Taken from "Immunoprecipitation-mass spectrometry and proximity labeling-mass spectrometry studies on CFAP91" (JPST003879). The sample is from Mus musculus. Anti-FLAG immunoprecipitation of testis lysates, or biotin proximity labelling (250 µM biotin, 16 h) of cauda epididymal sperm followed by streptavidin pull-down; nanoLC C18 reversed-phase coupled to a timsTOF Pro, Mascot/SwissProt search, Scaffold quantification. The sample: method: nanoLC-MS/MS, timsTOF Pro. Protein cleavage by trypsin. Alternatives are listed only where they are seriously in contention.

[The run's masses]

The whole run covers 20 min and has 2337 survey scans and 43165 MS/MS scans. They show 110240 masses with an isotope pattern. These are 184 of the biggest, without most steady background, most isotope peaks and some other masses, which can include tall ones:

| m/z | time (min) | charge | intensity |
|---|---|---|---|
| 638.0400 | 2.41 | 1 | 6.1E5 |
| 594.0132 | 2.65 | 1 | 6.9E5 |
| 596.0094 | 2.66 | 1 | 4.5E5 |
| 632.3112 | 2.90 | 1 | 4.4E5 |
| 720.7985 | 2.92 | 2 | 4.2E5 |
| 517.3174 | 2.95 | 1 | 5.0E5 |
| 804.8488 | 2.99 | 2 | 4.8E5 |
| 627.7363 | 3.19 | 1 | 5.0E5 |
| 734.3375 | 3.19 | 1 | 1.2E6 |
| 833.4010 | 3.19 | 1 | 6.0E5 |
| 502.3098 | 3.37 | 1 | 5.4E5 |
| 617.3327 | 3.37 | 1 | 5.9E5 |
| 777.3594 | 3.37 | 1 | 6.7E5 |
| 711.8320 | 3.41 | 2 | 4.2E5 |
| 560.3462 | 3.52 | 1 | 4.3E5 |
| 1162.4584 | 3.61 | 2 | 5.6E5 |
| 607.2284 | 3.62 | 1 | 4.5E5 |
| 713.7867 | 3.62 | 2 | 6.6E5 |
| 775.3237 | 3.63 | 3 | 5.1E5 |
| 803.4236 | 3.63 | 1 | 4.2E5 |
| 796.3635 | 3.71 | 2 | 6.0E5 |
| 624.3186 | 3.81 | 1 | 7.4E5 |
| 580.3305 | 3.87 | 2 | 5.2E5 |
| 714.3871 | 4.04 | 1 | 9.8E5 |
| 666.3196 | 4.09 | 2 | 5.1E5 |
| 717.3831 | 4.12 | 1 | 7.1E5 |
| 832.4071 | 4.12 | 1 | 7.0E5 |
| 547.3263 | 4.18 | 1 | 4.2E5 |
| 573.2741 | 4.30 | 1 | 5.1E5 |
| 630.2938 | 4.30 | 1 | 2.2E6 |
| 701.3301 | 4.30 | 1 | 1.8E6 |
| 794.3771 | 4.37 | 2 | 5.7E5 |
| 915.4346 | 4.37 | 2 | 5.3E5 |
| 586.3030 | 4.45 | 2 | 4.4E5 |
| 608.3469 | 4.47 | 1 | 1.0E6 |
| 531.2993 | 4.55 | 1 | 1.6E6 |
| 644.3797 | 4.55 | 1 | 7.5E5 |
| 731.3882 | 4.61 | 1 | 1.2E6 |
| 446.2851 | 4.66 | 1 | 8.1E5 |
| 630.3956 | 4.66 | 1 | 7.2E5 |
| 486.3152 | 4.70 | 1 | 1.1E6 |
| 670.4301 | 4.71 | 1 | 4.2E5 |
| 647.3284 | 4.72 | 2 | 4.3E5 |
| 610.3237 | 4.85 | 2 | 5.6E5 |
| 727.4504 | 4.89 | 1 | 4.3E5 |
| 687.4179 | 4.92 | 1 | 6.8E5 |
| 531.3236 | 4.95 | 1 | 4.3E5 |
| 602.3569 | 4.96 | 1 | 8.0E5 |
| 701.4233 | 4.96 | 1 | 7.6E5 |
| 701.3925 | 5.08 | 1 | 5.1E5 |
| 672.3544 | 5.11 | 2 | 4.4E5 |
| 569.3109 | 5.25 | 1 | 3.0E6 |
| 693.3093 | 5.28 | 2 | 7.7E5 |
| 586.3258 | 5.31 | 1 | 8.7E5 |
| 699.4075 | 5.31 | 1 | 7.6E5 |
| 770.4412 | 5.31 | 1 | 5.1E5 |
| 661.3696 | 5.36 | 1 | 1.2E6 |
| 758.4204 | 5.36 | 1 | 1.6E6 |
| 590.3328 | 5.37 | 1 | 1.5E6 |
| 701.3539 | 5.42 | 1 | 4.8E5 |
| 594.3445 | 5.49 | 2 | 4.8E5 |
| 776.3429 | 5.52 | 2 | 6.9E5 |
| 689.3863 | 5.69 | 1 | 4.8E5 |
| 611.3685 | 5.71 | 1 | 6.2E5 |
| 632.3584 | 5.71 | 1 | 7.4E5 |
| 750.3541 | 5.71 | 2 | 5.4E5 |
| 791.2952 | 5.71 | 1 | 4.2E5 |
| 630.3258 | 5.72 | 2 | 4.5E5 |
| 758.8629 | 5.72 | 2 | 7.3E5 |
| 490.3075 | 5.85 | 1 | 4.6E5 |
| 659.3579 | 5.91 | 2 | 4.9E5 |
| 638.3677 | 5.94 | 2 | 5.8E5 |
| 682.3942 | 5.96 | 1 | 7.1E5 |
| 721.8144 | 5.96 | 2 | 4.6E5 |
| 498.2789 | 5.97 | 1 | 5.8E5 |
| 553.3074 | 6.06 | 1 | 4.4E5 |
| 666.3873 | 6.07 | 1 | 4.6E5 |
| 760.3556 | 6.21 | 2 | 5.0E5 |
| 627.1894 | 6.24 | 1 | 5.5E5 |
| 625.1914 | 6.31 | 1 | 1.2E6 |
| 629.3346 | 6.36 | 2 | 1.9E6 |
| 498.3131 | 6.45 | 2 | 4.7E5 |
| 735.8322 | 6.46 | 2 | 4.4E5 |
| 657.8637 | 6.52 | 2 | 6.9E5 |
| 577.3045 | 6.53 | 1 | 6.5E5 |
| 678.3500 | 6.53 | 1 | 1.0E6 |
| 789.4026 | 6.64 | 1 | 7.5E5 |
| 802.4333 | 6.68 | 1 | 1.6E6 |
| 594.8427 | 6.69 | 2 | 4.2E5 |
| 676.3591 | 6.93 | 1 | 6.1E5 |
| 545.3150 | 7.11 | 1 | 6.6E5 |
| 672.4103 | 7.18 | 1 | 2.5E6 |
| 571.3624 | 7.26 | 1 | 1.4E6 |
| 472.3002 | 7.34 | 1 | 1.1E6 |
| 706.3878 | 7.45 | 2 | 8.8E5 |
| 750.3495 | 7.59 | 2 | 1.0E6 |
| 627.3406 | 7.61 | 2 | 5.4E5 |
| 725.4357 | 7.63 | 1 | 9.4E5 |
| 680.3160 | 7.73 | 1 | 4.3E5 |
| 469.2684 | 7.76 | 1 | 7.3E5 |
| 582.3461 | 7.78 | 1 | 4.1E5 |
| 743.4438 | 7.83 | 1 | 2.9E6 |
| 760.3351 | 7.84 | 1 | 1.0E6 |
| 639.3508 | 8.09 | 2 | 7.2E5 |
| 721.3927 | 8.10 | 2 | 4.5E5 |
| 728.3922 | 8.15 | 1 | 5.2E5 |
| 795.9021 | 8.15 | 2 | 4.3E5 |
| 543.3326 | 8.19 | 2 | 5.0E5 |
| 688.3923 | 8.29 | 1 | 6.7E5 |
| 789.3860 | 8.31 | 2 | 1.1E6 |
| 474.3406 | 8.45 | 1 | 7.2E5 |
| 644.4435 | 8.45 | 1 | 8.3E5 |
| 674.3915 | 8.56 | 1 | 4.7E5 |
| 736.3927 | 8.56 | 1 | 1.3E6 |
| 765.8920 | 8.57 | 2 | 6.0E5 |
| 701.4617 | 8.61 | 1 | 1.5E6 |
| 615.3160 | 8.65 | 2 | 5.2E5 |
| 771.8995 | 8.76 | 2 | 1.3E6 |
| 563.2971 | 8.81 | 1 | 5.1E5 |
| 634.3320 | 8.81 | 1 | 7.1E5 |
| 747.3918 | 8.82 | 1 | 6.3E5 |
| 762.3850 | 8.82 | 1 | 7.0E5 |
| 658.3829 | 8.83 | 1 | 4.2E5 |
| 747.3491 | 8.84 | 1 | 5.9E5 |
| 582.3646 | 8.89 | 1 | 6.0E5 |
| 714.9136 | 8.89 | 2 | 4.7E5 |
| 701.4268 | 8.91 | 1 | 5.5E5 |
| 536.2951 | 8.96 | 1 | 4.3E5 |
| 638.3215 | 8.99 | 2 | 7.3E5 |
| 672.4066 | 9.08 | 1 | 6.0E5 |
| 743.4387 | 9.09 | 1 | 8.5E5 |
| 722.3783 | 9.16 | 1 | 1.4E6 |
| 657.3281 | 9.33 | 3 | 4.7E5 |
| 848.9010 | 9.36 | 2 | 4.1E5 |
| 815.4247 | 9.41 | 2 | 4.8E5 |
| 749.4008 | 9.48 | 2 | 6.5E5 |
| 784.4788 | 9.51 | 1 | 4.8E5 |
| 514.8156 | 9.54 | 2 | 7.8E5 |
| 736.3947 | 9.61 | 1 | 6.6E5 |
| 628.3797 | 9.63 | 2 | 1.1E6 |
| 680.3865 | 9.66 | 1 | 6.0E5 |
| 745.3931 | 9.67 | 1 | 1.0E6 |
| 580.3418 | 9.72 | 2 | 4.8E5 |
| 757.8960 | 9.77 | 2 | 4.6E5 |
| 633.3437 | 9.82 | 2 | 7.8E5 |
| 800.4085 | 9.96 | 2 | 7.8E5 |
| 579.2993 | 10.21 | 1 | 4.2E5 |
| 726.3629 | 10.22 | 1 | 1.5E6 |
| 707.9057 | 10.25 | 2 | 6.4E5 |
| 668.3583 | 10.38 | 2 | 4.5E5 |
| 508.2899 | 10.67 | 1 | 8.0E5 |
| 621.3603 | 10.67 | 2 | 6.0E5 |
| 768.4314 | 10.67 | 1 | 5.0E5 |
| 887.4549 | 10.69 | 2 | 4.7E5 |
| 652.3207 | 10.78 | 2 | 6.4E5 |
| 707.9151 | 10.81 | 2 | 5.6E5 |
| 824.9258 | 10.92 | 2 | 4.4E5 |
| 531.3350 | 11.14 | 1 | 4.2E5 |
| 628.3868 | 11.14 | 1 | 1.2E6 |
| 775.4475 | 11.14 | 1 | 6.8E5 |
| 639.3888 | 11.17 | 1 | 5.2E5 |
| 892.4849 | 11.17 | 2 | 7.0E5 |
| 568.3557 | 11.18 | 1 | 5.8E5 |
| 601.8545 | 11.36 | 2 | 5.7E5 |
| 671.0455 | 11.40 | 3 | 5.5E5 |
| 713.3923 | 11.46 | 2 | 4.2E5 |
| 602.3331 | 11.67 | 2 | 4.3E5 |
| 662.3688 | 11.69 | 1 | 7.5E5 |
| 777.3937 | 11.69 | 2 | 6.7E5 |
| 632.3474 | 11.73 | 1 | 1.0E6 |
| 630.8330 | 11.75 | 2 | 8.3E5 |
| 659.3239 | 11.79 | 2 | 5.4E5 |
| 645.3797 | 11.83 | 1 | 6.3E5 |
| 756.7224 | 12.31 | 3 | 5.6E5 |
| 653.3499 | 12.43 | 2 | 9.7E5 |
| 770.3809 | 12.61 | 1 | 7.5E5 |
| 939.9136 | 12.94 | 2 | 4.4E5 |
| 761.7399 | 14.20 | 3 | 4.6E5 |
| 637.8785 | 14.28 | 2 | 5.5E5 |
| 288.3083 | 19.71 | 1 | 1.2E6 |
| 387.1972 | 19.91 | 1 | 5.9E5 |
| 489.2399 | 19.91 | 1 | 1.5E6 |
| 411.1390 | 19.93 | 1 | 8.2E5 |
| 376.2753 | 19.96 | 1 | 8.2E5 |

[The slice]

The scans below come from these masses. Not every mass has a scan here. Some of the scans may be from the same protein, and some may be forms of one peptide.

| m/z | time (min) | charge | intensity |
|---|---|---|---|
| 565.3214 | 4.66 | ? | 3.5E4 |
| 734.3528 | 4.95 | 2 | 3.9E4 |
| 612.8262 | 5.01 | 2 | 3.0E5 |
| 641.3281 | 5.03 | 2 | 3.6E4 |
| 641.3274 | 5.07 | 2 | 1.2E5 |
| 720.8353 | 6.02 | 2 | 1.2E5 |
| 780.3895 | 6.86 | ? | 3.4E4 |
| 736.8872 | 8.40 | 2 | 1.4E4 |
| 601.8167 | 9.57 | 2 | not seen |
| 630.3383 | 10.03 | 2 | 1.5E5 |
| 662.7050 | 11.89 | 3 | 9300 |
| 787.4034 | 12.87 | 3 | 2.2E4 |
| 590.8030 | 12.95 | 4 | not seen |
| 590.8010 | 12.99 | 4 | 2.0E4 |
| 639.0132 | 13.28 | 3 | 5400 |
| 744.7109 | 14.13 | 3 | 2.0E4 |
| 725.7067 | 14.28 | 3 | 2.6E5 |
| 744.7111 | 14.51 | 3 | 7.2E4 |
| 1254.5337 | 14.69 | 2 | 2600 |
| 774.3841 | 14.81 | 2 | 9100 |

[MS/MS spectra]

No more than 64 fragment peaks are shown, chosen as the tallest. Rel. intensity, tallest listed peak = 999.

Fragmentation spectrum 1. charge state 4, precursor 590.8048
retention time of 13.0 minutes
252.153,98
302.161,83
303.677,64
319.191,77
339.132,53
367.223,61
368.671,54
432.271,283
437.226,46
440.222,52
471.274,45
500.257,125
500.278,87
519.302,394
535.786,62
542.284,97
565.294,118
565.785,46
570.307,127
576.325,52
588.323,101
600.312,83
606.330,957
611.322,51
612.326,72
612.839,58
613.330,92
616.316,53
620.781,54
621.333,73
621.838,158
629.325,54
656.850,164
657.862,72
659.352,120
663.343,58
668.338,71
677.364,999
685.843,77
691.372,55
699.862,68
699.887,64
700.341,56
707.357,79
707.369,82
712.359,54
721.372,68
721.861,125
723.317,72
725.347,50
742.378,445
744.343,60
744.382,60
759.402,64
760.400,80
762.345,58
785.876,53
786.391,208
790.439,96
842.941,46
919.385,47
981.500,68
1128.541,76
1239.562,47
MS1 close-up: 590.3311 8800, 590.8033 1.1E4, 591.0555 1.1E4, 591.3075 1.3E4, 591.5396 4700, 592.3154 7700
Fragment annotation:
677.364 → y7
606.330 → y6
742.378 → b6
519.302 → y5
656.850 → b11++
500.257 → b8++
659.352 → y7-H2O
588.323 → y6-H2O
790.439 → y8
613.330 → b5
500.278 → int. LEKE
1128.541 → b9
621.333 → b10++
612.326 → b10-H2O++
721.372 → b12++
981.500 → b8-H2O
712.359 → b12-H2O++
785.876 → b13++
725.347 → b6-NH3
Candidates, best first:
1. [+57.0215]-KQADLEKEELAEELASSLSGR	40%
2. KQAD[+57.0215]LEKEELAEELASSLSGR	15%
3. K[+57.0215]QADLEKEELAEELASSLSGR	5%
Same sequence; the site is what is uncertain.
Protein: Myosin-11 (Myh11, O08638), if the peptide is right

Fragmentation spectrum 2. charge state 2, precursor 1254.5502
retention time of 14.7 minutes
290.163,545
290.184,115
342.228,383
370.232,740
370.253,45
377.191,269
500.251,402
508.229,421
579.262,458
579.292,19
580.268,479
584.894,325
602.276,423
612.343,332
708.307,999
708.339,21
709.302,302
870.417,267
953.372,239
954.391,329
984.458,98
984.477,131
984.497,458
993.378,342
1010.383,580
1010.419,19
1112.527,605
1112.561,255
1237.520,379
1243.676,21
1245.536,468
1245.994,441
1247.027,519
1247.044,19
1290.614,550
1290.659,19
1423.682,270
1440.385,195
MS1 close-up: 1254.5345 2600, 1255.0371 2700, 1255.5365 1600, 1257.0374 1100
Fragment annotation:
708.307 → y6
579.262 → y5
508.229 → y4
612.343 → b5
1112.561 → b9
1010.419 → y9
Candidates, best first:
1. [+57.0215]-IAQLEEELEEEQGNMEAMSDR	35%
Protein: Myosin-11 (Myh11, O08638), if the peptide is right

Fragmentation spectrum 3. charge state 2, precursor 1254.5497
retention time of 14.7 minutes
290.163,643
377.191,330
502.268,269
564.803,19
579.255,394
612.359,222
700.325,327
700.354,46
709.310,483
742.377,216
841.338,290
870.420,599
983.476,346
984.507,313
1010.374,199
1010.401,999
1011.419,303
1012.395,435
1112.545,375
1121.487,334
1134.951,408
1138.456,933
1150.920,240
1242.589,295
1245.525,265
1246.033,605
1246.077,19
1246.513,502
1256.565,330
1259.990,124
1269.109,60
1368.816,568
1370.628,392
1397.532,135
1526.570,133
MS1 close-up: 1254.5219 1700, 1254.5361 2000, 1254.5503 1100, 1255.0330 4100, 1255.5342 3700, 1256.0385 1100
Fragment annotation:
1010.401 → y9
1138.456 → y10
1246.033 → p-NH3++
870.420 → b7
579.255 → y5
1370.628 → b11
1112.545 → b9
Candidates, best first:
1. [+57.0215]-IAQLEEELEEEQGNMEAMSDR	25%
Protein: Myosin-11 (Myh11, O08638), if the peptide is right

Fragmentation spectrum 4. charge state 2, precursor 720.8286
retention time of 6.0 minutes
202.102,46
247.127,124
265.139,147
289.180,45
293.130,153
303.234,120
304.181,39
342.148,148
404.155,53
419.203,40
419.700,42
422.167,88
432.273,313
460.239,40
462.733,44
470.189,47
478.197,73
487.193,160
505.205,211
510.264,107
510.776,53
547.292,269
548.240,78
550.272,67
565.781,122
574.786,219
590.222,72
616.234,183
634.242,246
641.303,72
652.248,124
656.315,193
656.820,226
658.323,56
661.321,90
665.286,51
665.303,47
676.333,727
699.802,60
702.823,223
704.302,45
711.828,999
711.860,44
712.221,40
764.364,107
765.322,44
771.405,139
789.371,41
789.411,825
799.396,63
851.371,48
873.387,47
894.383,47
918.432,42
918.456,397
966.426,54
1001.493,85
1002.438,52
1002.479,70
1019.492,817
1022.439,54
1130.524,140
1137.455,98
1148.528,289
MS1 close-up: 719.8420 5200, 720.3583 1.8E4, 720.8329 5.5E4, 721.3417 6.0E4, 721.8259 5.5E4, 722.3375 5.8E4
Fragment annotation:
711.828 → p-H2O++
789.411 → y6
1019.492 → y8
676.333 → y5
918.456 → y7
1148.528 → y9
547.292 → y4
634.242 → b5-H2O
656.820 → y10++ M+1
574.786 → y9++
505.205 → b4-H2O
656.315 → y10++
1130.524 → y9-H2O
771.405 → y6-H2O
652.248 → b5
565.781 → y9-H2O++
510.264 → y8++
422.167 → b3
1001.493 → y8-H2O
1002.479 → y8-NH3
658.323 → y5-H2O
404.155 → b3-H2O
894.383 → b7
765.322 → b6
Candidates, best first:
1. EYETELEDERK	99%
Protein: Myosin-11 (Myh11, O08638)

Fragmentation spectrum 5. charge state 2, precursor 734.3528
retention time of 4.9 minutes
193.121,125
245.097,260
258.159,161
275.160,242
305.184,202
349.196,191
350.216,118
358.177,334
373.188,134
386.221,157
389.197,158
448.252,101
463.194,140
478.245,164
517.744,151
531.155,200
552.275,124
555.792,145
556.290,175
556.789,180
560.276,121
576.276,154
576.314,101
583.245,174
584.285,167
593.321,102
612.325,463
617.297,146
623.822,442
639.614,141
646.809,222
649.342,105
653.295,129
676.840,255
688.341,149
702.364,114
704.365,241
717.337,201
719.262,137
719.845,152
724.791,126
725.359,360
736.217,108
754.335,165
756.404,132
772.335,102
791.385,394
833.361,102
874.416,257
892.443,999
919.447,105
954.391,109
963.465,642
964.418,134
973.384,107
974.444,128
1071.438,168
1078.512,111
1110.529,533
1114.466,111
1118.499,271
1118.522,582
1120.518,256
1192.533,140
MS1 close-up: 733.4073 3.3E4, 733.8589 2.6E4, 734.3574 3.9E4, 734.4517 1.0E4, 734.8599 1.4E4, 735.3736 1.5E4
Fragment annotation:
892.443 → b8
963.465 → y8
1110.529 → y9
612.325 → y10++
791.385 → y6
725.359 → p-H2O++
874.416 → b8-H2O
676.840 → y11++
704.365 → y5
576.276 → b5
1192.533 → b10
1078.512 → b9
Candidates, best first:
1. DEIFATSKE[+57.0215]NEK	45%
2. DEIFATSK[+57.0215]ENEK	25%
Same sequence; the site is what is uncertain.
Protein: Myosin-11 (Myh11, O08638), if the peptide is right

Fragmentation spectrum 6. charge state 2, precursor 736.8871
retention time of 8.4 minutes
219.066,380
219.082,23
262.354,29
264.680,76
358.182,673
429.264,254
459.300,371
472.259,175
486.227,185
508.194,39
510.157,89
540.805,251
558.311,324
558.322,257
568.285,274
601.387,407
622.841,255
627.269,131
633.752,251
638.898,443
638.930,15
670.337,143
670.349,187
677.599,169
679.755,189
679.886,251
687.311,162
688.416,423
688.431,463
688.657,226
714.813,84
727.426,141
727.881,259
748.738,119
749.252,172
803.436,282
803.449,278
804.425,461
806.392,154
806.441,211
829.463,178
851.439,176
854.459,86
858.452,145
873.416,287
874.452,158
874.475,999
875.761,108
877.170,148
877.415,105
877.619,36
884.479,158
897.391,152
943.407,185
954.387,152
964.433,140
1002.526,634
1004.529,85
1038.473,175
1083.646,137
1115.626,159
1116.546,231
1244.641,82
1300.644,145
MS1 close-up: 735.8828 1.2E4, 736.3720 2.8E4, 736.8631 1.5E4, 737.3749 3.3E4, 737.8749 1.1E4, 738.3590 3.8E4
Fragment annotation:
874.475 → y8
1002.526 → y9
688.416 → y6
601.387 → y5
558.311 → y10++
803.436 → y7
727.881 → p-H2O++
622.841 → y11++
1115.626 → y10
670.337 → b6
1244.641 → y11
Candidates, best first:
1. DLELQADSAIK[+57.0215]GR	70%
Protein: Myosin-11 (Myh11, O08638), if the peptide is right

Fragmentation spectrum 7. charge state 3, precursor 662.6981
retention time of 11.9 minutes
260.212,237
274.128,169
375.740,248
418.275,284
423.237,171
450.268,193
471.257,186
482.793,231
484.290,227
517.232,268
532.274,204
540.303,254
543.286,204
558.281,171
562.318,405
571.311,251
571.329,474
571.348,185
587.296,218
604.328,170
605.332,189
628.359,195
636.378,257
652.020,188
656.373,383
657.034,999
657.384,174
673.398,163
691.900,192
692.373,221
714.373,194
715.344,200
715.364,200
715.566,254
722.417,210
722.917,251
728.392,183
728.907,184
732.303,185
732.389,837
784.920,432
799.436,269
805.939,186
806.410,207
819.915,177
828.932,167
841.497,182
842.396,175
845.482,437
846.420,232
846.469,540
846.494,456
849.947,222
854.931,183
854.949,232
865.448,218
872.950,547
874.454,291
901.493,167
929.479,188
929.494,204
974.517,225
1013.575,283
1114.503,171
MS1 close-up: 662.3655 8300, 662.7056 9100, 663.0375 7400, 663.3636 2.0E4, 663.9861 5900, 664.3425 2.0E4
Fragment annotation:
657.034 → p-NH3+++
732.389 → y7
872.950 → y16++
845.482 → y8
784.920 → b14++
656.373 → b6
799.436 → y15-H2O++
722.917 → y13++ M+1
571.311 → b10++
854.949 → b16-H2O++
974.517 → y9
587.296 → y6-NH3
722.417 → y13++
543.286 → b5
929.494 → y17++
715.364 → y7-NH3
714.373 → y7-H2O
819.915 → b15-NH3++
423.237 → y8++
604.328 → y6
Candidates, best first:
1. KLEGDLKDLELQADSAIK	99%
Protein: Myosin-11 (Myh11, O08638)

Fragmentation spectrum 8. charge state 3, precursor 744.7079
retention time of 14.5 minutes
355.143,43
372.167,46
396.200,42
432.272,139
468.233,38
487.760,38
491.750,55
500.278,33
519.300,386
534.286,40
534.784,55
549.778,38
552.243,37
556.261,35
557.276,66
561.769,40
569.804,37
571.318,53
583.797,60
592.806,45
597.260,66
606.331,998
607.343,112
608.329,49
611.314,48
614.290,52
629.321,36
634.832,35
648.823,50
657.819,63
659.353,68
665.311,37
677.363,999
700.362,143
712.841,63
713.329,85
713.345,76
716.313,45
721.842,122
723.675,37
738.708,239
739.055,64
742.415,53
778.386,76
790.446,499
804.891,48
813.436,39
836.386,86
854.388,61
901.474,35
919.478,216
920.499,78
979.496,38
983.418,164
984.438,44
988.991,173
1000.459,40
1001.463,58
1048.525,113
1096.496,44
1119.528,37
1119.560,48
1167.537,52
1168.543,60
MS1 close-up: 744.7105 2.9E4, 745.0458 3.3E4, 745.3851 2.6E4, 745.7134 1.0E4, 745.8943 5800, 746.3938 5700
Fragment annotation:
677.363 → y7
606.331 → y6
790.446 → y8
519.300 → y5
738.708 → p-H2O+++
919.478 → y9
983.418 → b8-NH3
721.842 → b12++
1048.525 → y10
713.329 → b12-NH3++
713.345 → b12-H2O++ M+1
778.386 → b13++
659.353 → y7-H2O
557.276 → b9++
597.260 → b5-NH3
712.841 → b12-H2O++
854.388 → b7-NH3
583.797 → b10-H2O++
1168.543 → b10-NH3 M+1
614.290 → b5
1167.537 → b10-NH3
608.329 → y12-NH3++
1119.560 → y11
804.891 → b14-H2O++
592.806 → b10++
1096.496 → b9-NH3
1000.459 → b8
979.496 → y18-H2O++
901.474 → y9-H2O
500.278 → int. LEKE
Candidates, best first:
1. [+57.0215]-QADLEKEELAEELASSLSGR	30%
Protein: Myosin-11 (Myh11, O08638), if the peptide is right

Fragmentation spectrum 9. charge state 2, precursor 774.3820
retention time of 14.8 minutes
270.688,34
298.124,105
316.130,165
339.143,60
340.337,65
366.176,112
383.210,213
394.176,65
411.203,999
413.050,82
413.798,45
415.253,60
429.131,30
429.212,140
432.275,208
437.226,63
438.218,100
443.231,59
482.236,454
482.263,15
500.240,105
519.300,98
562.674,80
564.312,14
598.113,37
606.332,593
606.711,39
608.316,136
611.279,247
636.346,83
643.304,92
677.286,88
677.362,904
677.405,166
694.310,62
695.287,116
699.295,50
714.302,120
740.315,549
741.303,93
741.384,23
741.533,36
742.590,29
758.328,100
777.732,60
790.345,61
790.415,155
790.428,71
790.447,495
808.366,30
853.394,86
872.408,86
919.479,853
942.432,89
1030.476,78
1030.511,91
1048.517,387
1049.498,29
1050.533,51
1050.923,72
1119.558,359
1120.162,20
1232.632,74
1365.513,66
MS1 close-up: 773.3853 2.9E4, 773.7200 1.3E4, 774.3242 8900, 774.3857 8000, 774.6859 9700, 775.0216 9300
Fragment annotation:
677.362 → y7
919.479 → y9
606.332 → y6
740.315 → b6-H2O
790.447 → y8
1048.517 → y10
1119.558 → y11
611.279 → b5-H2O
608.316 → y12-NH3++
500.240 → b4
758.328 → b6
1030.511 → y10-H2O
942.432 → b8
853.394 → b7-H2O
1232.632 → y12
Candidates, best first:
1. [+57.0215]-EELAEELASSLSGR	45%
2. EE[+57.0215]LAEELASSLSGR	15%
3. E[+57.0215]ELAEELASSLSGR	10%
Same sequence; the site is what is uncertain.
Protein: Myosin-11 (Myh11, O08638), if the peptide is right

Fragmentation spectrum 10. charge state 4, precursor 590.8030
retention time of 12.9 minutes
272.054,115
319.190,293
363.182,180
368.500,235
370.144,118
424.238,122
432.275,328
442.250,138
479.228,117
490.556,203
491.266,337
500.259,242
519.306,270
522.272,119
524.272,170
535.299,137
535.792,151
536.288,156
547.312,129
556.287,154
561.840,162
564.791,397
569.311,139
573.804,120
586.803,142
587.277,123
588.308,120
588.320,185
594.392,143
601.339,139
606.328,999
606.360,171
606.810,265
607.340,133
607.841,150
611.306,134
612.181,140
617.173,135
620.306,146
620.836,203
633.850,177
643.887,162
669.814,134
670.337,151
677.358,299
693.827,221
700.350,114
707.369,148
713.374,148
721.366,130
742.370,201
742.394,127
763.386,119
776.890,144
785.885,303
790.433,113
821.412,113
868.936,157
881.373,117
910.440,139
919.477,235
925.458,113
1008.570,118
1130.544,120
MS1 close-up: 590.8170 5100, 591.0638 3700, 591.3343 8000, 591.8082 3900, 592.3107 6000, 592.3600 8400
Fragment annotation:
606.328 → y6
564.791 → b9++
785.885 → b13++
677.358 → y7
500.259 → b8++
919.477 → y9
742.370 → b6
363.182 → b6-NH3++
868.936 → b15-H2O++
776.890 → b13-H2O++
721.366 → b12++
588.308 → y6-H2O
790.433 → y8
Candidates, best first:
1. [+57.0215]-KQADLEKEELAEELASSLSGR	15%
2. KQAD[+57.0215]LEKEELAEELASSLSGR	5%
3. KQADLE[+57.0215]KEELAEELASSLSGR	5%
Same sequence; the site is what is uncertain.
Protein: Myosin-11 (Myh11, O08638), if the peptide is right

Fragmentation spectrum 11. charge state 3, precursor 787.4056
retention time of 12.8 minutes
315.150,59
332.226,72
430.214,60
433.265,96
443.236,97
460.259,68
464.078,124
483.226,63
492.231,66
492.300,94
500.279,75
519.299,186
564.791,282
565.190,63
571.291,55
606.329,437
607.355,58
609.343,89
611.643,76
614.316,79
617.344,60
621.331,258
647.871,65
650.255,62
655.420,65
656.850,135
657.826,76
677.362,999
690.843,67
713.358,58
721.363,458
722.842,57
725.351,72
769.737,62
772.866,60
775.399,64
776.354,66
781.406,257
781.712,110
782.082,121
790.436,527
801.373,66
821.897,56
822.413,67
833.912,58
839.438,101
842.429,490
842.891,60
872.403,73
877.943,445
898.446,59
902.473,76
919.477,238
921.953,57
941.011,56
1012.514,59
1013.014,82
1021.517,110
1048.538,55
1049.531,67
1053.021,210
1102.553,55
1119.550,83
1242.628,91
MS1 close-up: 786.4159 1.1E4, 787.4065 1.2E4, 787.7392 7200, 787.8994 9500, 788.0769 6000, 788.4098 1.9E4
Fragment annotation:
677.362 → y7
790.436 → y8
842.429 → b14++
721.363 → b12++
877.943 → b15++
606.329 → y6
564.791 → b9++
621.331 → b10++
781.406 → p-H2O+++
919.477 → y9
656.850 → b11++
1021.517 → b18++
781.712 → p-NH3+++
1119.550 → y11
1013.014 → b18-NH3++
902.473 → y9-NH3
725.351 → b6-NH3
483.226 → b4-NH3
1012.514 → b18-H2O++
833.912 → b14-NH3++
1048.538 → y10
1102.553 → y11-NH3
Candidates, best first:
1. [+57.0215]-KQADLEKEELAEELASSLSGR	30%
Protein: Myosin-11 (Myh11, O08638), if the peptide is right

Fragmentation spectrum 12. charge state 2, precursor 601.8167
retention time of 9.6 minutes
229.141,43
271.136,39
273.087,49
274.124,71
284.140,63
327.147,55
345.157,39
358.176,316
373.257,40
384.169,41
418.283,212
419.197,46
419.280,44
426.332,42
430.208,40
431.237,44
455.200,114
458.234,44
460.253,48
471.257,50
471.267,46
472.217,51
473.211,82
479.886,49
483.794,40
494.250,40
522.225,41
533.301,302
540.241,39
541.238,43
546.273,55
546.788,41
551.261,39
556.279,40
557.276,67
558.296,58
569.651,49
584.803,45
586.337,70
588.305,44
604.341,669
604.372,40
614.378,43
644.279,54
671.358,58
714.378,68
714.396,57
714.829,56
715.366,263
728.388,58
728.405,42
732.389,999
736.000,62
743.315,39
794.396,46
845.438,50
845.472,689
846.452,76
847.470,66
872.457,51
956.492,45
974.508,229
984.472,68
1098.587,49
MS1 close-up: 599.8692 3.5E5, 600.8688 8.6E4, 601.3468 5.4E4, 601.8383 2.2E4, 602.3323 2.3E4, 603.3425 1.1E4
Against scan 7, this peptide measures about 783.45 Da lighter. The peaks in common include that scan's y6, y7, y8 and y9.
Fragment annotation:
732.389 → y7
845.472 → y8
604.341 → y6
533.301 → y5
715.366 → y7-NH3
974.508 → y9
714.378 → y7-H2O
956.492 → y9-H2O
Candidates, best first:
1. DLELQADSAIK	99%
Protein: Myosin-11 (Myh11, O08638)

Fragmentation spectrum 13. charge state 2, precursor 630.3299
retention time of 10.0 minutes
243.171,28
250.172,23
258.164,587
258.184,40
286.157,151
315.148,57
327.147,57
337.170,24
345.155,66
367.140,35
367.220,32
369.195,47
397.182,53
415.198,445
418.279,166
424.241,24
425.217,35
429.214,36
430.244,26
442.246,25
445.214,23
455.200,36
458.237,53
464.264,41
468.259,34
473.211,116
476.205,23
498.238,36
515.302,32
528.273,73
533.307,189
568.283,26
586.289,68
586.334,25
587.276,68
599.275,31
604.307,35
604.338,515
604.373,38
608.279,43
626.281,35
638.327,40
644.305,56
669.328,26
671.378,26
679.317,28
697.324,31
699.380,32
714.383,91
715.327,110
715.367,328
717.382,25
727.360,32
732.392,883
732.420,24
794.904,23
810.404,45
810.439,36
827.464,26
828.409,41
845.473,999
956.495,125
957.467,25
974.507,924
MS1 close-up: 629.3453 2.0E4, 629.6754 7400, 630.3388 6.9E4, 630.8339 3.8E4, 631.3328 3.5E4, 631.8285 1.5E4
Against scan 12, the neutral mass is about 57.03 Da heavier. The peaks in common include that scan's y6, y7, y8 and y9.
Fragment annotation:
845.473 → y8
974.507 → y9
732.392 → y7
604.338 → y6
715.367 → y7-NH3
956.495 → y9-H2O
714.383 → y7-H2O
528.273 → b4
727.360 → b6
243.171 → y2-NH3
827.464 → y8-H2O
Candidates, best first:
1. [+57.0215]-DLELQADSAIK	65%
2. D[+57.0215]LELQADSAIK	10%
Same sequence; the site is what is uncertain.
Protein: Myosin-11 (Myh11, O08638), if the peptide is right

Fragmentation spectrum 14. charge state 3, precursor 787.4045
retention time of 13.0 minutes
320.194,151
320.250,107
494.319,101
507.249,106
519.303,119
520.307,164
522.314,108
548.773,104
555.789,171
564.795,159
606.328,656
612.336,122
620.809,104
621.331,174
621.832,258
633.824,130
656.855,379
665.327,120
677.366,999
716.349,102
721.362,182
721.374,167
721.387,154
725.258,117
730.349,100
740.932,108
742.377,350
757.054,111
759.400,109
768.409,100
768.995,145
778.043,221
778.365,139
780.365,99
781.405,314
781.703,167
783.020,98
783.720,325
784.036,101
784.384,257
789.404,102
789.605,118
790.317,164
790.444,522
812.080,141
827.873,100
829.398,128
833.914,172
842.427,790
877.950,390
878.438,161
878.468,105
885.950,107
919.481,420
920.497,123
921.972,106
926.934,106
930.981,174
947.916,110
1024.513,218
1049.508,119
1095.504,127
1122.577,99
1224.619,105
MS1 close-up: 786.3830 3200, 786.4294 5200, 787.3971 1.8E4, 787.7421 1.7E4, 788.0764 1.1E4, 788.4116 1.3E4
Fragment annotation:
677.366 → y7
842.427 → b14++
606.328 → y6
790.444 → y8
919.481 → y9
877.950 → b15++
742.377 → b6
781.405 → p-H2O+++
621.832 → b10++ M+1
721.362 → b12++
621.331 → b10++
930.981 → y17++
833.914 → b14-NH3++
921.972 → y17-H2O++
1224.619 → b10-NH3
Candidates, best first:
1. [+57.0215]-KQADLEKEELAEELASSLSGR	30%
2. KQAD[+57.0215]LEKEELAEELASSLSGR	5%
Same sequence; the site is what is uncertain.
Protein: Myosin-11 (Myh11, O08638), if the peptide is right

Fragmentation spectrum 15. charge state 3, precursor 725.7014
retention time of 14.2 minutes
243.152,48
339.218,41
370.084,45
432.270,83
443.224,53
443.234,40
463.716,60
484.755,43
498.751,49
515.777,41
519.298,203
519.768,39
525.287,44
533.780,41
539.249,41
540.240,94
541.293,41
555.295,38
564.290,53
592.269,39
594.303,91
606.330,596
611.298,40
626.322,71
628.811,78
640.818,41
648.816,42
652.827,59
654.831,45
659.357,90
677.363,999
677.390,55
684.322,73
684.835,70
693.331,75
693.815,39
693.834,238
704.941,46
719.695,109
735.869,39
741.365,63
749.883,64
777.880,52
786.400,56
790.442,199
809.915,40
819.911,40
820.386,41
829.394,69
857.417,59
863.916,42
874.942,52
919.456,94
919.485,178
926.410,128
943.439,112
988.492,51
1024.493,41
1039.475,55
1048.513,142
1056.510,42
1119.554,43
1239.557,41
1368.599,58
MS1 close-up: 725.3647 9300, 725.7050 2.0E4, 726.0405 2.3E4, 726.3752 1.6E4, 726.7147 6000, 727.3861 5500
Fragment annotation:
677.363 → y7
606.330 → y6
519.298 → y5
790.442 → y8
919.485 → y9
1048.513 → y10
926.410 → b8-NH3
943.439 → b8
719.695 → p-H2O+++
540.240 → b5-NH3
659.357 → y7-H2O
628.811 → b11++
693.331 → b12++
684.322 → b12-H2O++
741.365 → b13-NH3++
463.716 → b8-NH3++
1368.599 → b12-NH3
1039.475 → b9-NH3
564.290 → b10++
988.492 → y18++
1119.554 → y11
1056.510 → b9
863.916 → b16-NH3++
820.386 → b15-NH3++
1239.557 → b11-NH3
539.249 → b5-H2O
819.911 → b15-H2O++
809.915 → y15++
519.768 → b9-H2O++
Candidates, best first:
1. QADLEKEELAEELASSLSGR	99%
Protein: Myosin-11 (Myh11, O08638)

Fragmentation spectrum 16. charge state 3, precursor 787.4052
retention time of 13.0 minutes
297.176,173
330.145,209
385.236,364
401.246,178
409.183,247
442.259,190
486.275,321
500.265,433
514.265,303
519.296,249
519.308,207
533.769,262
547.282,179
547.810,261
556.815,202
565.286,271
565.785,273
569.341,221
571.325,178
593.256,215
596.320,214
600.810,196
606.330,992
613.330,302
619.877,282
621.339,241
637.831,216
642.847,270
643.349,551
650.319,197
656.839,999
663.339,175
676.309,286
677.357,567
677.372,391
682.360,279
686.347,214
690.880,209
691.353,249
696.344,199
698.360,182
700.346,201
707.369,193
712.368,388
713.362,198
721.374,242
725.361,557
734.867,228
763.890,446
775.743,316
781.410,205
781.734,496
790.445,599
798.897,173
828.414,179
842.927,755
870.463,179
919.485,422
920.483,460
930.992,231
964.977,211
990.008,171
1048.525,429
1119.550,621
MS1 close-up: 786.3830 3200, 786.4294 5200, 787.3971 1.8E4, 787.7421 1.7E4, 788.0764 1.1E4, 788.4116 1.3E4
Compared with scan 15, the neutral mass is about 185.11 Da heavier. Recurring here: scan 15's y5, y6, y7, y8, y9, y10 and y11. Shifted by that mass, divided by the ion's charge: that scan's b10++ to 656.839 (b11++ here), b11++ to 721.374 (b12++ here).
Fragment annotation:
656.839 → b11++
606.330 → y6
1119.550 → y11
790.445 → y8
677.357 → y7
781.734 → p-NH3+++
920.483 → y9 M+1
500.265 → b8++
1048.525 → y10
919.485 → y9
712.368 → b12-H2O++
613.330 → b5
519.296 → y5
721.374 → b12++
930.992 → y17++
964.977 → b17++
781.410 → p-H2O+++
870.463 → b7
Candidates, best first:
1. [+57.0215]-KQADLEKEELAEELASSLSGR	55%
2. KQAD[+57.0215]LEKEELAEELASSLSGR	10%
Same sequence; the site is what is uncertain.
Protein: Myosin-11 (Myh11, O08638), if the peptide is right

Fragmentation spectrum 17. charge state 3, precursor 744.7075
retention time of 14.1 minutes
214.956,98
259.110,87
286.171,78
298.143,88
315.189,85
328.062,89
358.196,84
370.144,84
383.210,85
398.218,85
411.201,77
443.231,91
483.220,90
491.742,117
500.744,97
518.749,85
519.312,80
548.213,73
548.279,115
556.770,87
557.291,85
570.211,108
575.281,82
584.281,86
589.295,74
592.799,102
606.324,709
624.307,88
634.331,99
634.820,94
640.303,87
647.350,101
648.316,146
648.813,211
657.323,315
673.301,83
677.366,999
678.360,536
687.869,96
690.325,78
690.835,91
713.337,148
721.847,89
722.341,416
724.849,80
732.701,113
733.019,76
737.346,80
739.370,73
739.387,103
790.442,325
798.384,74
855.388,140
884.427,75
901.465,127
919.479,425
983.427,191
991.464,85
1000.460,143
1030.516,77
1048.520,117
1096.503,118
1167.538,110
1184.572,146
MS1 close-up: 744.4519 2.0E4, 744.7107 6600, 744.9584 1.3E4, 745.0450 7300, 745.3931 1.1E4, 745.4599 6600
Fragment annotation: no ion series assigned
Candidates, best first: none found

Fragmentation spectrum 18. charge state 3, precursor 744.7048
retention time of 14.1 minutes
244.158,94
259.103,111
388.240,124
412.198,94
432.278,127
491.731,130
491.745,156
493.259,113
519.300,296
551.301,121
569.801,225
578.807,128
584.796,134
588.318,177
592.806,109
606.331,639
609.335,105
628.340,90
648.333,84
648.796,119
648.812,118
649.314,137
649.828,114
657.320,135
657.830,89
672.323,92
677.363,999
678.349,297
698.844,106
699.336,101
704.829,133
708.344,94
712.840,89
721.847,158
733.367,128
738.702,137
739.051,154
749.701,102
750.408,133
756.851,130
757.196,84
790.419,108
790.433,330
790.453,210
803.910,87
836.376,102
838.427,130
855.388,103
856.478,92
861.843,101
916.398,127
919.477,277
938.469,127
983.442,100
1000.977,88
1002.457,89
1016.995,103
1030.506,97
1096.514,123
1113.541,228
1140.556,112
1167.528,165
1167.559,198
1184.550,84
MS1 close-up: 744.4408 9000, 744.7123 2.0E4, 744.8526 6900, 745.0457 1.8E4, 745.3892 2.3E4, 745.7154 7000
Fragment annotation:
677.363 → y7
606.331 → y6
790.433 → y8
919.477 → y9
1113.541 → b9
1167.559 → b10-NH3
588.318 → y6-H2O
721.847 → b12++
738.702 → p-H2O+++
657.320 → b11++
491.731 → b8-H2O++
838.427 → y15++
1096.514 → b9-NH3
648.796 → b11-NH3++
1016.995 → y18++
983.442 → b8-NH3
1030.506 → y10-H2O
712.840 → b12-H2O++
1000.977 → b18++
Candidates, best first:
1. QADLEKEE[+57.0215]LAEELASSLSGR	15%
2. QADLEKE[+57.0215]ELAEELASSLSGR	15%
3. QADLEK[+57.0215]EELAEELASSLSGR	10%
Same sequence; the site is what is uncertain.
Protein: Myosin-11 (Myh11, O08638), if the peptide is right

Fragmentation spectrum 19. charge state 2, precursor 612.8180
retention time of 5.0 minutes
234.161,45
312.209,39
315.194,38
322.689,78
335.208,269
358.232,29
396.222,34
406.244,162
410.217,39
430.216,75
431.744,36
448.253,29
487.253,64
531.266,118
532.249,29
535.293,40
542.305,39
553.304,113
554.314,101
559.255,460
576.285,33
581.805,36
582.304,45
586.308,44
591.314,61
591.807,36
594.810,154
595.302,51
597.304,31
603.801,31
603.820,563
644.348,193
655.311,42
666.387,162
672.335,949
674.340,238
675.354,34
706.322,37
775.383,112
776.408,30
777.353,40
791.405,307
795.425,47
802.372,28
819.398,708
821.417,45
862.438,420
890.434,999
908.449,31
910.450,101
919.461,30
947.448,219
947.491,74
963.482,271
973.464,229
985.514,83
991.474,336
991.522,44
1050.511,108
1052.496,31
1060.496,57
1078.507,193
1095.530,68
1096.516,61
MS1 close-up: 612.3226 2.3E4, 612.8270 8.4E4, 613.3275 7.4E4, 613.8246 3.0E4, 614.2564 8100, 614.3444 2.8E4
Fragment annotation:
890.434 → b8
672.335 → b6
819.398 → b7
559.255 → b5
862.438 → a8
991.474 → b9
791.405 → a7
963.482 → a9
973.464 → b9-H2O
1078.507 → b10
666.387 → y6
553.304 → y5
910.450 → y8
1060.496 → b10-H2O
795.425 → y7
655.311 → b6-NH3
535.293 → y5-H2O
603.801 → p-H2O++
802.372 → b7-NH3
Candidates, best first:
1. ASRDEIFATSK	99%
Protein: Myosin-11 (Myh11, O08638)

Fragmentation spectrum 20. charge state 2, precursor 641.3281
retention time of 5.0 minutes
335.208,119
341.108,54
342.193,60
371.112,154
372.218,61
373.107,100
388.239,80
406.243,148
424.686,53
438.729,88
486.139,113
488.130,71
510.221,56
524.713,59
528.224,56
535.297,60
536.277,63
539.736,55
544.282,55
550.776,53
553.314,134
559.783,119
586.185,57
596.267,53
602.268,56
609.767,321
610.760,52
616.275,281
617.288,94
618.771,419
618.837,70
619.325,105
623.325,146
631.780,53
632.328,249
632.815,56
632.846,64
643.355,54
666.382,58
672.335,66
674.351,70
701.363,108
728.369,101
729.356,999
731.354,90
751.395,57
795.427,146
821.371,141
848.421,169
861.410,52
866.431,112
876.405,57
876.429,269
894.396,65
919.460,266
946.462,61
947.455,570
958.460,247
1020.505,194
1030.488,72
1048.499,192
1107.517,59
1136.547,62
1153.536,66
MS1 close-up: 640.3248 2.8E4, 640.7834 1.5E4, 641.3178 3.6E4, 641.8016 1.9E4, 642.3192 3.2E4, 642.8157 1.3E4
Fragment annotation:
729.356 → b6
947.455 → b8
616.275 → b5
876.429 → b7
919.460 → a8
632.328 → p-H2O++
1048.499 → b9
795.427 → y7
701.363 → a6
1030.488 → b9-H2O
536.277 → y5-NH3
1136.547 → y10-NH3
535.297 → y5-H2O
666.382 → y6
632.815 → p-NH3++
Candidates, best first:
1. [+57.0215]-ASRDEIFATSK	45%
2. ASRD[+57.0215]EIFATSK	15%
Same sequence; the site is what is uncertain.
Protein: Myosin-11 (Myh11, O08638), if the peptide is right

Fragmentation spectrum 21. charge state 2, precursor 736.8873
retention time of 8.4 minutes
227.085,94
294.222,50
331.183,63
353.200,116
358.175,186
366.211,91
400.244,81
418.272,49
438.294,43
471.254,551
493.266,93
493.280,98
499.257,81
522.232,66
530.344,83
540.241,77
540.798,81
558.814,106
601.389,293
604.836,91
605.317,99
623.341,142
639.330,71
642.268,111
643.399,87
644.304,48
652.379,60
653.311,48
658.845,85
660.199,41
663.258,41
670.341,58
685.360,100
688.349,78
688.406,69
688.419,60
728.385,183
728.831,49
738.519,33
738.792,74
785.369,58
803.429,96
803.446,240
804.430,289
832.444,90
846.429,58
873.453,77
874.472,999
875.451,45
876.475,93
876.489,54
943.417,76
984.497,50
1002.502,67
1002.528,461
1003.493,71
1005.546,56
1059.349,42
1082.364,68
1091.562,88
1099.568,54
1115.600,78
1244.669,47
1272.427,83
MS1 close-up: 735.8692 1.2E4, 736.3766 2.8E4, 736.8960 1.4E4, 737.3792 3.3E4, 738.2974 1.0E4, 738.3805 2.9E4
Against scan 12, the neutral mass is about 270.14 Da heavier. Shifted by that mass: that scan's y5 to 803.429 (y7 here), y6 to 874.472 (y8 here), y7 to 1002.528 (y9 here), y8 to 1115.600 (y10 here), y9 to 1244.669 (y11 here).
Fragment annotation:
874.472 → y8
471.254 → b4
1002.528 → y9
601.389 → y5
728.385 → p-NH3++
803.429 → y7
493.266 → y9-NH3++
530.344 → y4
1115.600 → y10
688.406 → y6
670.341 → b6
785.369 → b7
653.311 → b6-NH3
1244.669 → y11
Candidates, best first:
1. DLELQADSAIK[+57.0215]GR	70%
Protein: Myosin-11 (Myh11, O08638), if the peptide is right

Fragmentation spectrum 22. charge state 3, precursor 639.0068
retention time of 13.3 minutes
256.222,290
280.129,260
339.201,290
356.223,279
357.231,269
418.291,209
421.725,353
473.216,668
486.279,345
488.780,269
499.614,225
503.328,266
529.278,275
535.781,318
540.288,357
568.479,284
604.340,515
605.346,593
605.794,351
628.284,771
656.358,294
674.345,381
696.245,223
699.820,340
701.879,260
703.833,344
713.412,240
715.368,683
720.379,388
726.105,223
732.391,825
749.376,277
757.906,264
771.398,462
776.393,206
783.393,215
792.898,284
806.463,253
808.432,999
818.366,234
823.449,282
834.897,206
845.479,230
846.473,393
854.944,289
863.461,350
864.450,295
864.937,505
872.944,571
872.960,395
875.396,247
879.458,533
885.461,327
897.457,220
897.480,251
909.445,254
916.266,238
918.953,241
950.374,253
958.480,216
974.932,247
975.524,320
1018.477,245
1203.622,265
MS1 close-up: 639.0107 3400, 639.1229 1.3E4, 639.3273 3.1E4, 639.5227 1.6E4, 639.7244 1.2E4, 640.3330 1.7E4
Fragment annotation:
808.432 → y15++
732.391 → y7
715.368 → y7-NH3
872.944 → y16++
604.340 → y6
771.398 → y14-NH3++
535.781 → b9++
864.450 → y16-NH3++
792.898 → b14++
749.376 → b13++
713.412 → y13-H2O++
845.479 → y8
Candidates, best first:
1. [+57.0215]-LEGDLKDLELQADSAIK	35%
Protein: Myosin-11 (Myh11, O08638), if the peptide is right

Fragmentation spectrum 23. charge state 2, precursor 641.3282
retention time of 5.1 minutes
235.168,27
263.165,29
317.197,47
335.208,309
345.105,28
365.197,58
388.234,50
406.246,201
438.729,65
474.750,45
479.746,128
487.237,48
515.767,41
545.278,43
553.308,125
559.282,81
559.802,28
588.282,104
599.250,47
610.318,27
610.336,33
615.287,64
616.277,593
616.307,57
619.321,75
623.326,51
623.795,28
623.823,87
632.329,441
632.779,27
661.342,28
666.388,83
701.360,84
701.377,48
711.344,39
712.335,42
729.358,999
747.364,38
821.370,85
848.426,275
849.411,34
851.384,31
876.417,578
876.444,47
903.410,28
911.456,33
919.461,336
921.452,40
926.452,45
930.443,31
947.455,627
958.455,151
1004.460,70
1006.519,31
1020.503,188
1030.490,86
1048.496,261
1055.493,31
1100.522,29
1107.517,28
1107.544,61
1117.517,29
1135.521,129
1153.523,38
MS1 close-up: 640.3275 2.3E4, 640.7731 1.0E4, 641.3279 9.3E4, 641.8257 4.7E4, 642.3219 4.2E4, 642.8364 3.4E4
Fragment annotation:
729.358 → b6
947.455 → b8
616.277 → b5
876.417 → b7
632.329 → p-H2O++
919.461 → a8
848.426 → a7
1048.496 → b9
1135.521 → b10
553.308 → y5
1030.490 → b9-H2O
701.360 → a6
666.388 → y6
1107.544 → a10
599.250 → b5-NH3
712.335 → b6-NH3
711.344 → b6-H2O
930.443 → b8-NH3
1117.517 → b10-H2O
Candidates, best first:
1. [+57.0215]-ASRDEIFATSK	40%
2. ASRD[+57.0215]EIFATSK	10%
3. ASRDE[+57.0215]IFATSK	10%
Same sequence; the site is what is uncertain.
Protein: Myosin-11 (Myh11, O08638), if the peptide is right

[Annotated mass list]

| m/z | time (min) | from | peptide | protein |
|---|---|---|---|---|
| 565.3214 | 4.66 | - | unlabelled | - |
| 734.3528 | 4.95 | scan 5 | DEIFATSKE[+57.0215]NEK (only a guess) | Myh11, if the peptide is right |
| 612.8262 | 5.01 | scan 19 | ASRDEIFATSK | Myh11 |
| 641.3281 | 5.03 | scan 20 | [+57.0215]-ASRDEIFATSK (only a guess) | Myh11, if the peptide is right |
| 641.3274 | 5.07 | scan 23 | [+57.0215]-ASRDEIFATSK (only a guess) | Myh11, if the peptide is right |
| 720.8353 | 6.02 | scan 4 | EYETELEDERK | Myh11 |
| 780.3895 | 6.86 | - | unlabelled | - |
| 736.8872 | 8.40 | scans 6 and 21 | DLELQADSAIK[+57.0215]GR (uncertain) | Myh11, if the peptide is right |
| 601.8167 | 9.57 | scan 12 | DLELQADSAIK | Myh11 |
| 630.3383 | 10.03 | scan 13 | [+57.0215]-DLELQADSAIK (uncertain) | Myh11, if the peptide is right |
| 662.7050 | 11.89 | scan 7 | KLEGDLKDLELQADSAIK | Myh11 |
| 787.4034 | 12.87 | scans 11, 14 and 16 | [+57.0215]-KQADLEKEELAEELASSLSGR (uncertain) | Myh11, if the peptide is right |
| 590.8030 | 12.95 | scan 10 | [+57.0215]-KQADLEKEELAEELASSLSGR (only a guess) | Myh11, if the peptide is right |
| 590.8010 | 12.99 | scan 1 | [+57.0215]-KQADLEKEELAEELASSLSGR (only a guess) | Myh11, if the peptide is right |
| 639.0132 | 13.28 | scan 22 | [+57.0215]-LEGDLKDLELQADSAIK (only a guess) | Myh11, if the peptide is right |
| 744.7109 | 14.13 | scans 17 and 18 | QADLEKEE[+57.0215]LAEELASSLSGR (only a guess) | Myh11, if the peptide is right |
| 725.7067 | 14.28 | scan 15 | QADLEKEELAEELASSLSGR | Myh11 |
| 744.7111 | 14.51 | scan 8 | [+57.0215]-QADLEKEELAEELASSLSGR (only a guess) | Myh11, if the peptide is right |
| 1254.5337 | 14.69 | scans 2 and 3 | [+57.0215]-IAQLEEELEEEQGNMEAMSDR (only a guess) | Myh11, if the peptide is right |
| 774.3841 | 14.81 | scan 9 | [+57.0215]-EELAEELASSLSGR (only a guess) | Myh11, if the peptide is right |

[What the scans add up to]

- Scans 4, 7, 12, 15 and 19: 5 peptides of Myosin-11 (Myh11, O08638). These scans cover residues 1600-1610, 1621-1638, 1666-1676 and 1705-1724 of its 1972 residues. Scans 1, 2, 3, 5, 6, 8, 9, 10, 11, 13, 14, 16, 18, 20, 21, 22 and 23 may belong here too.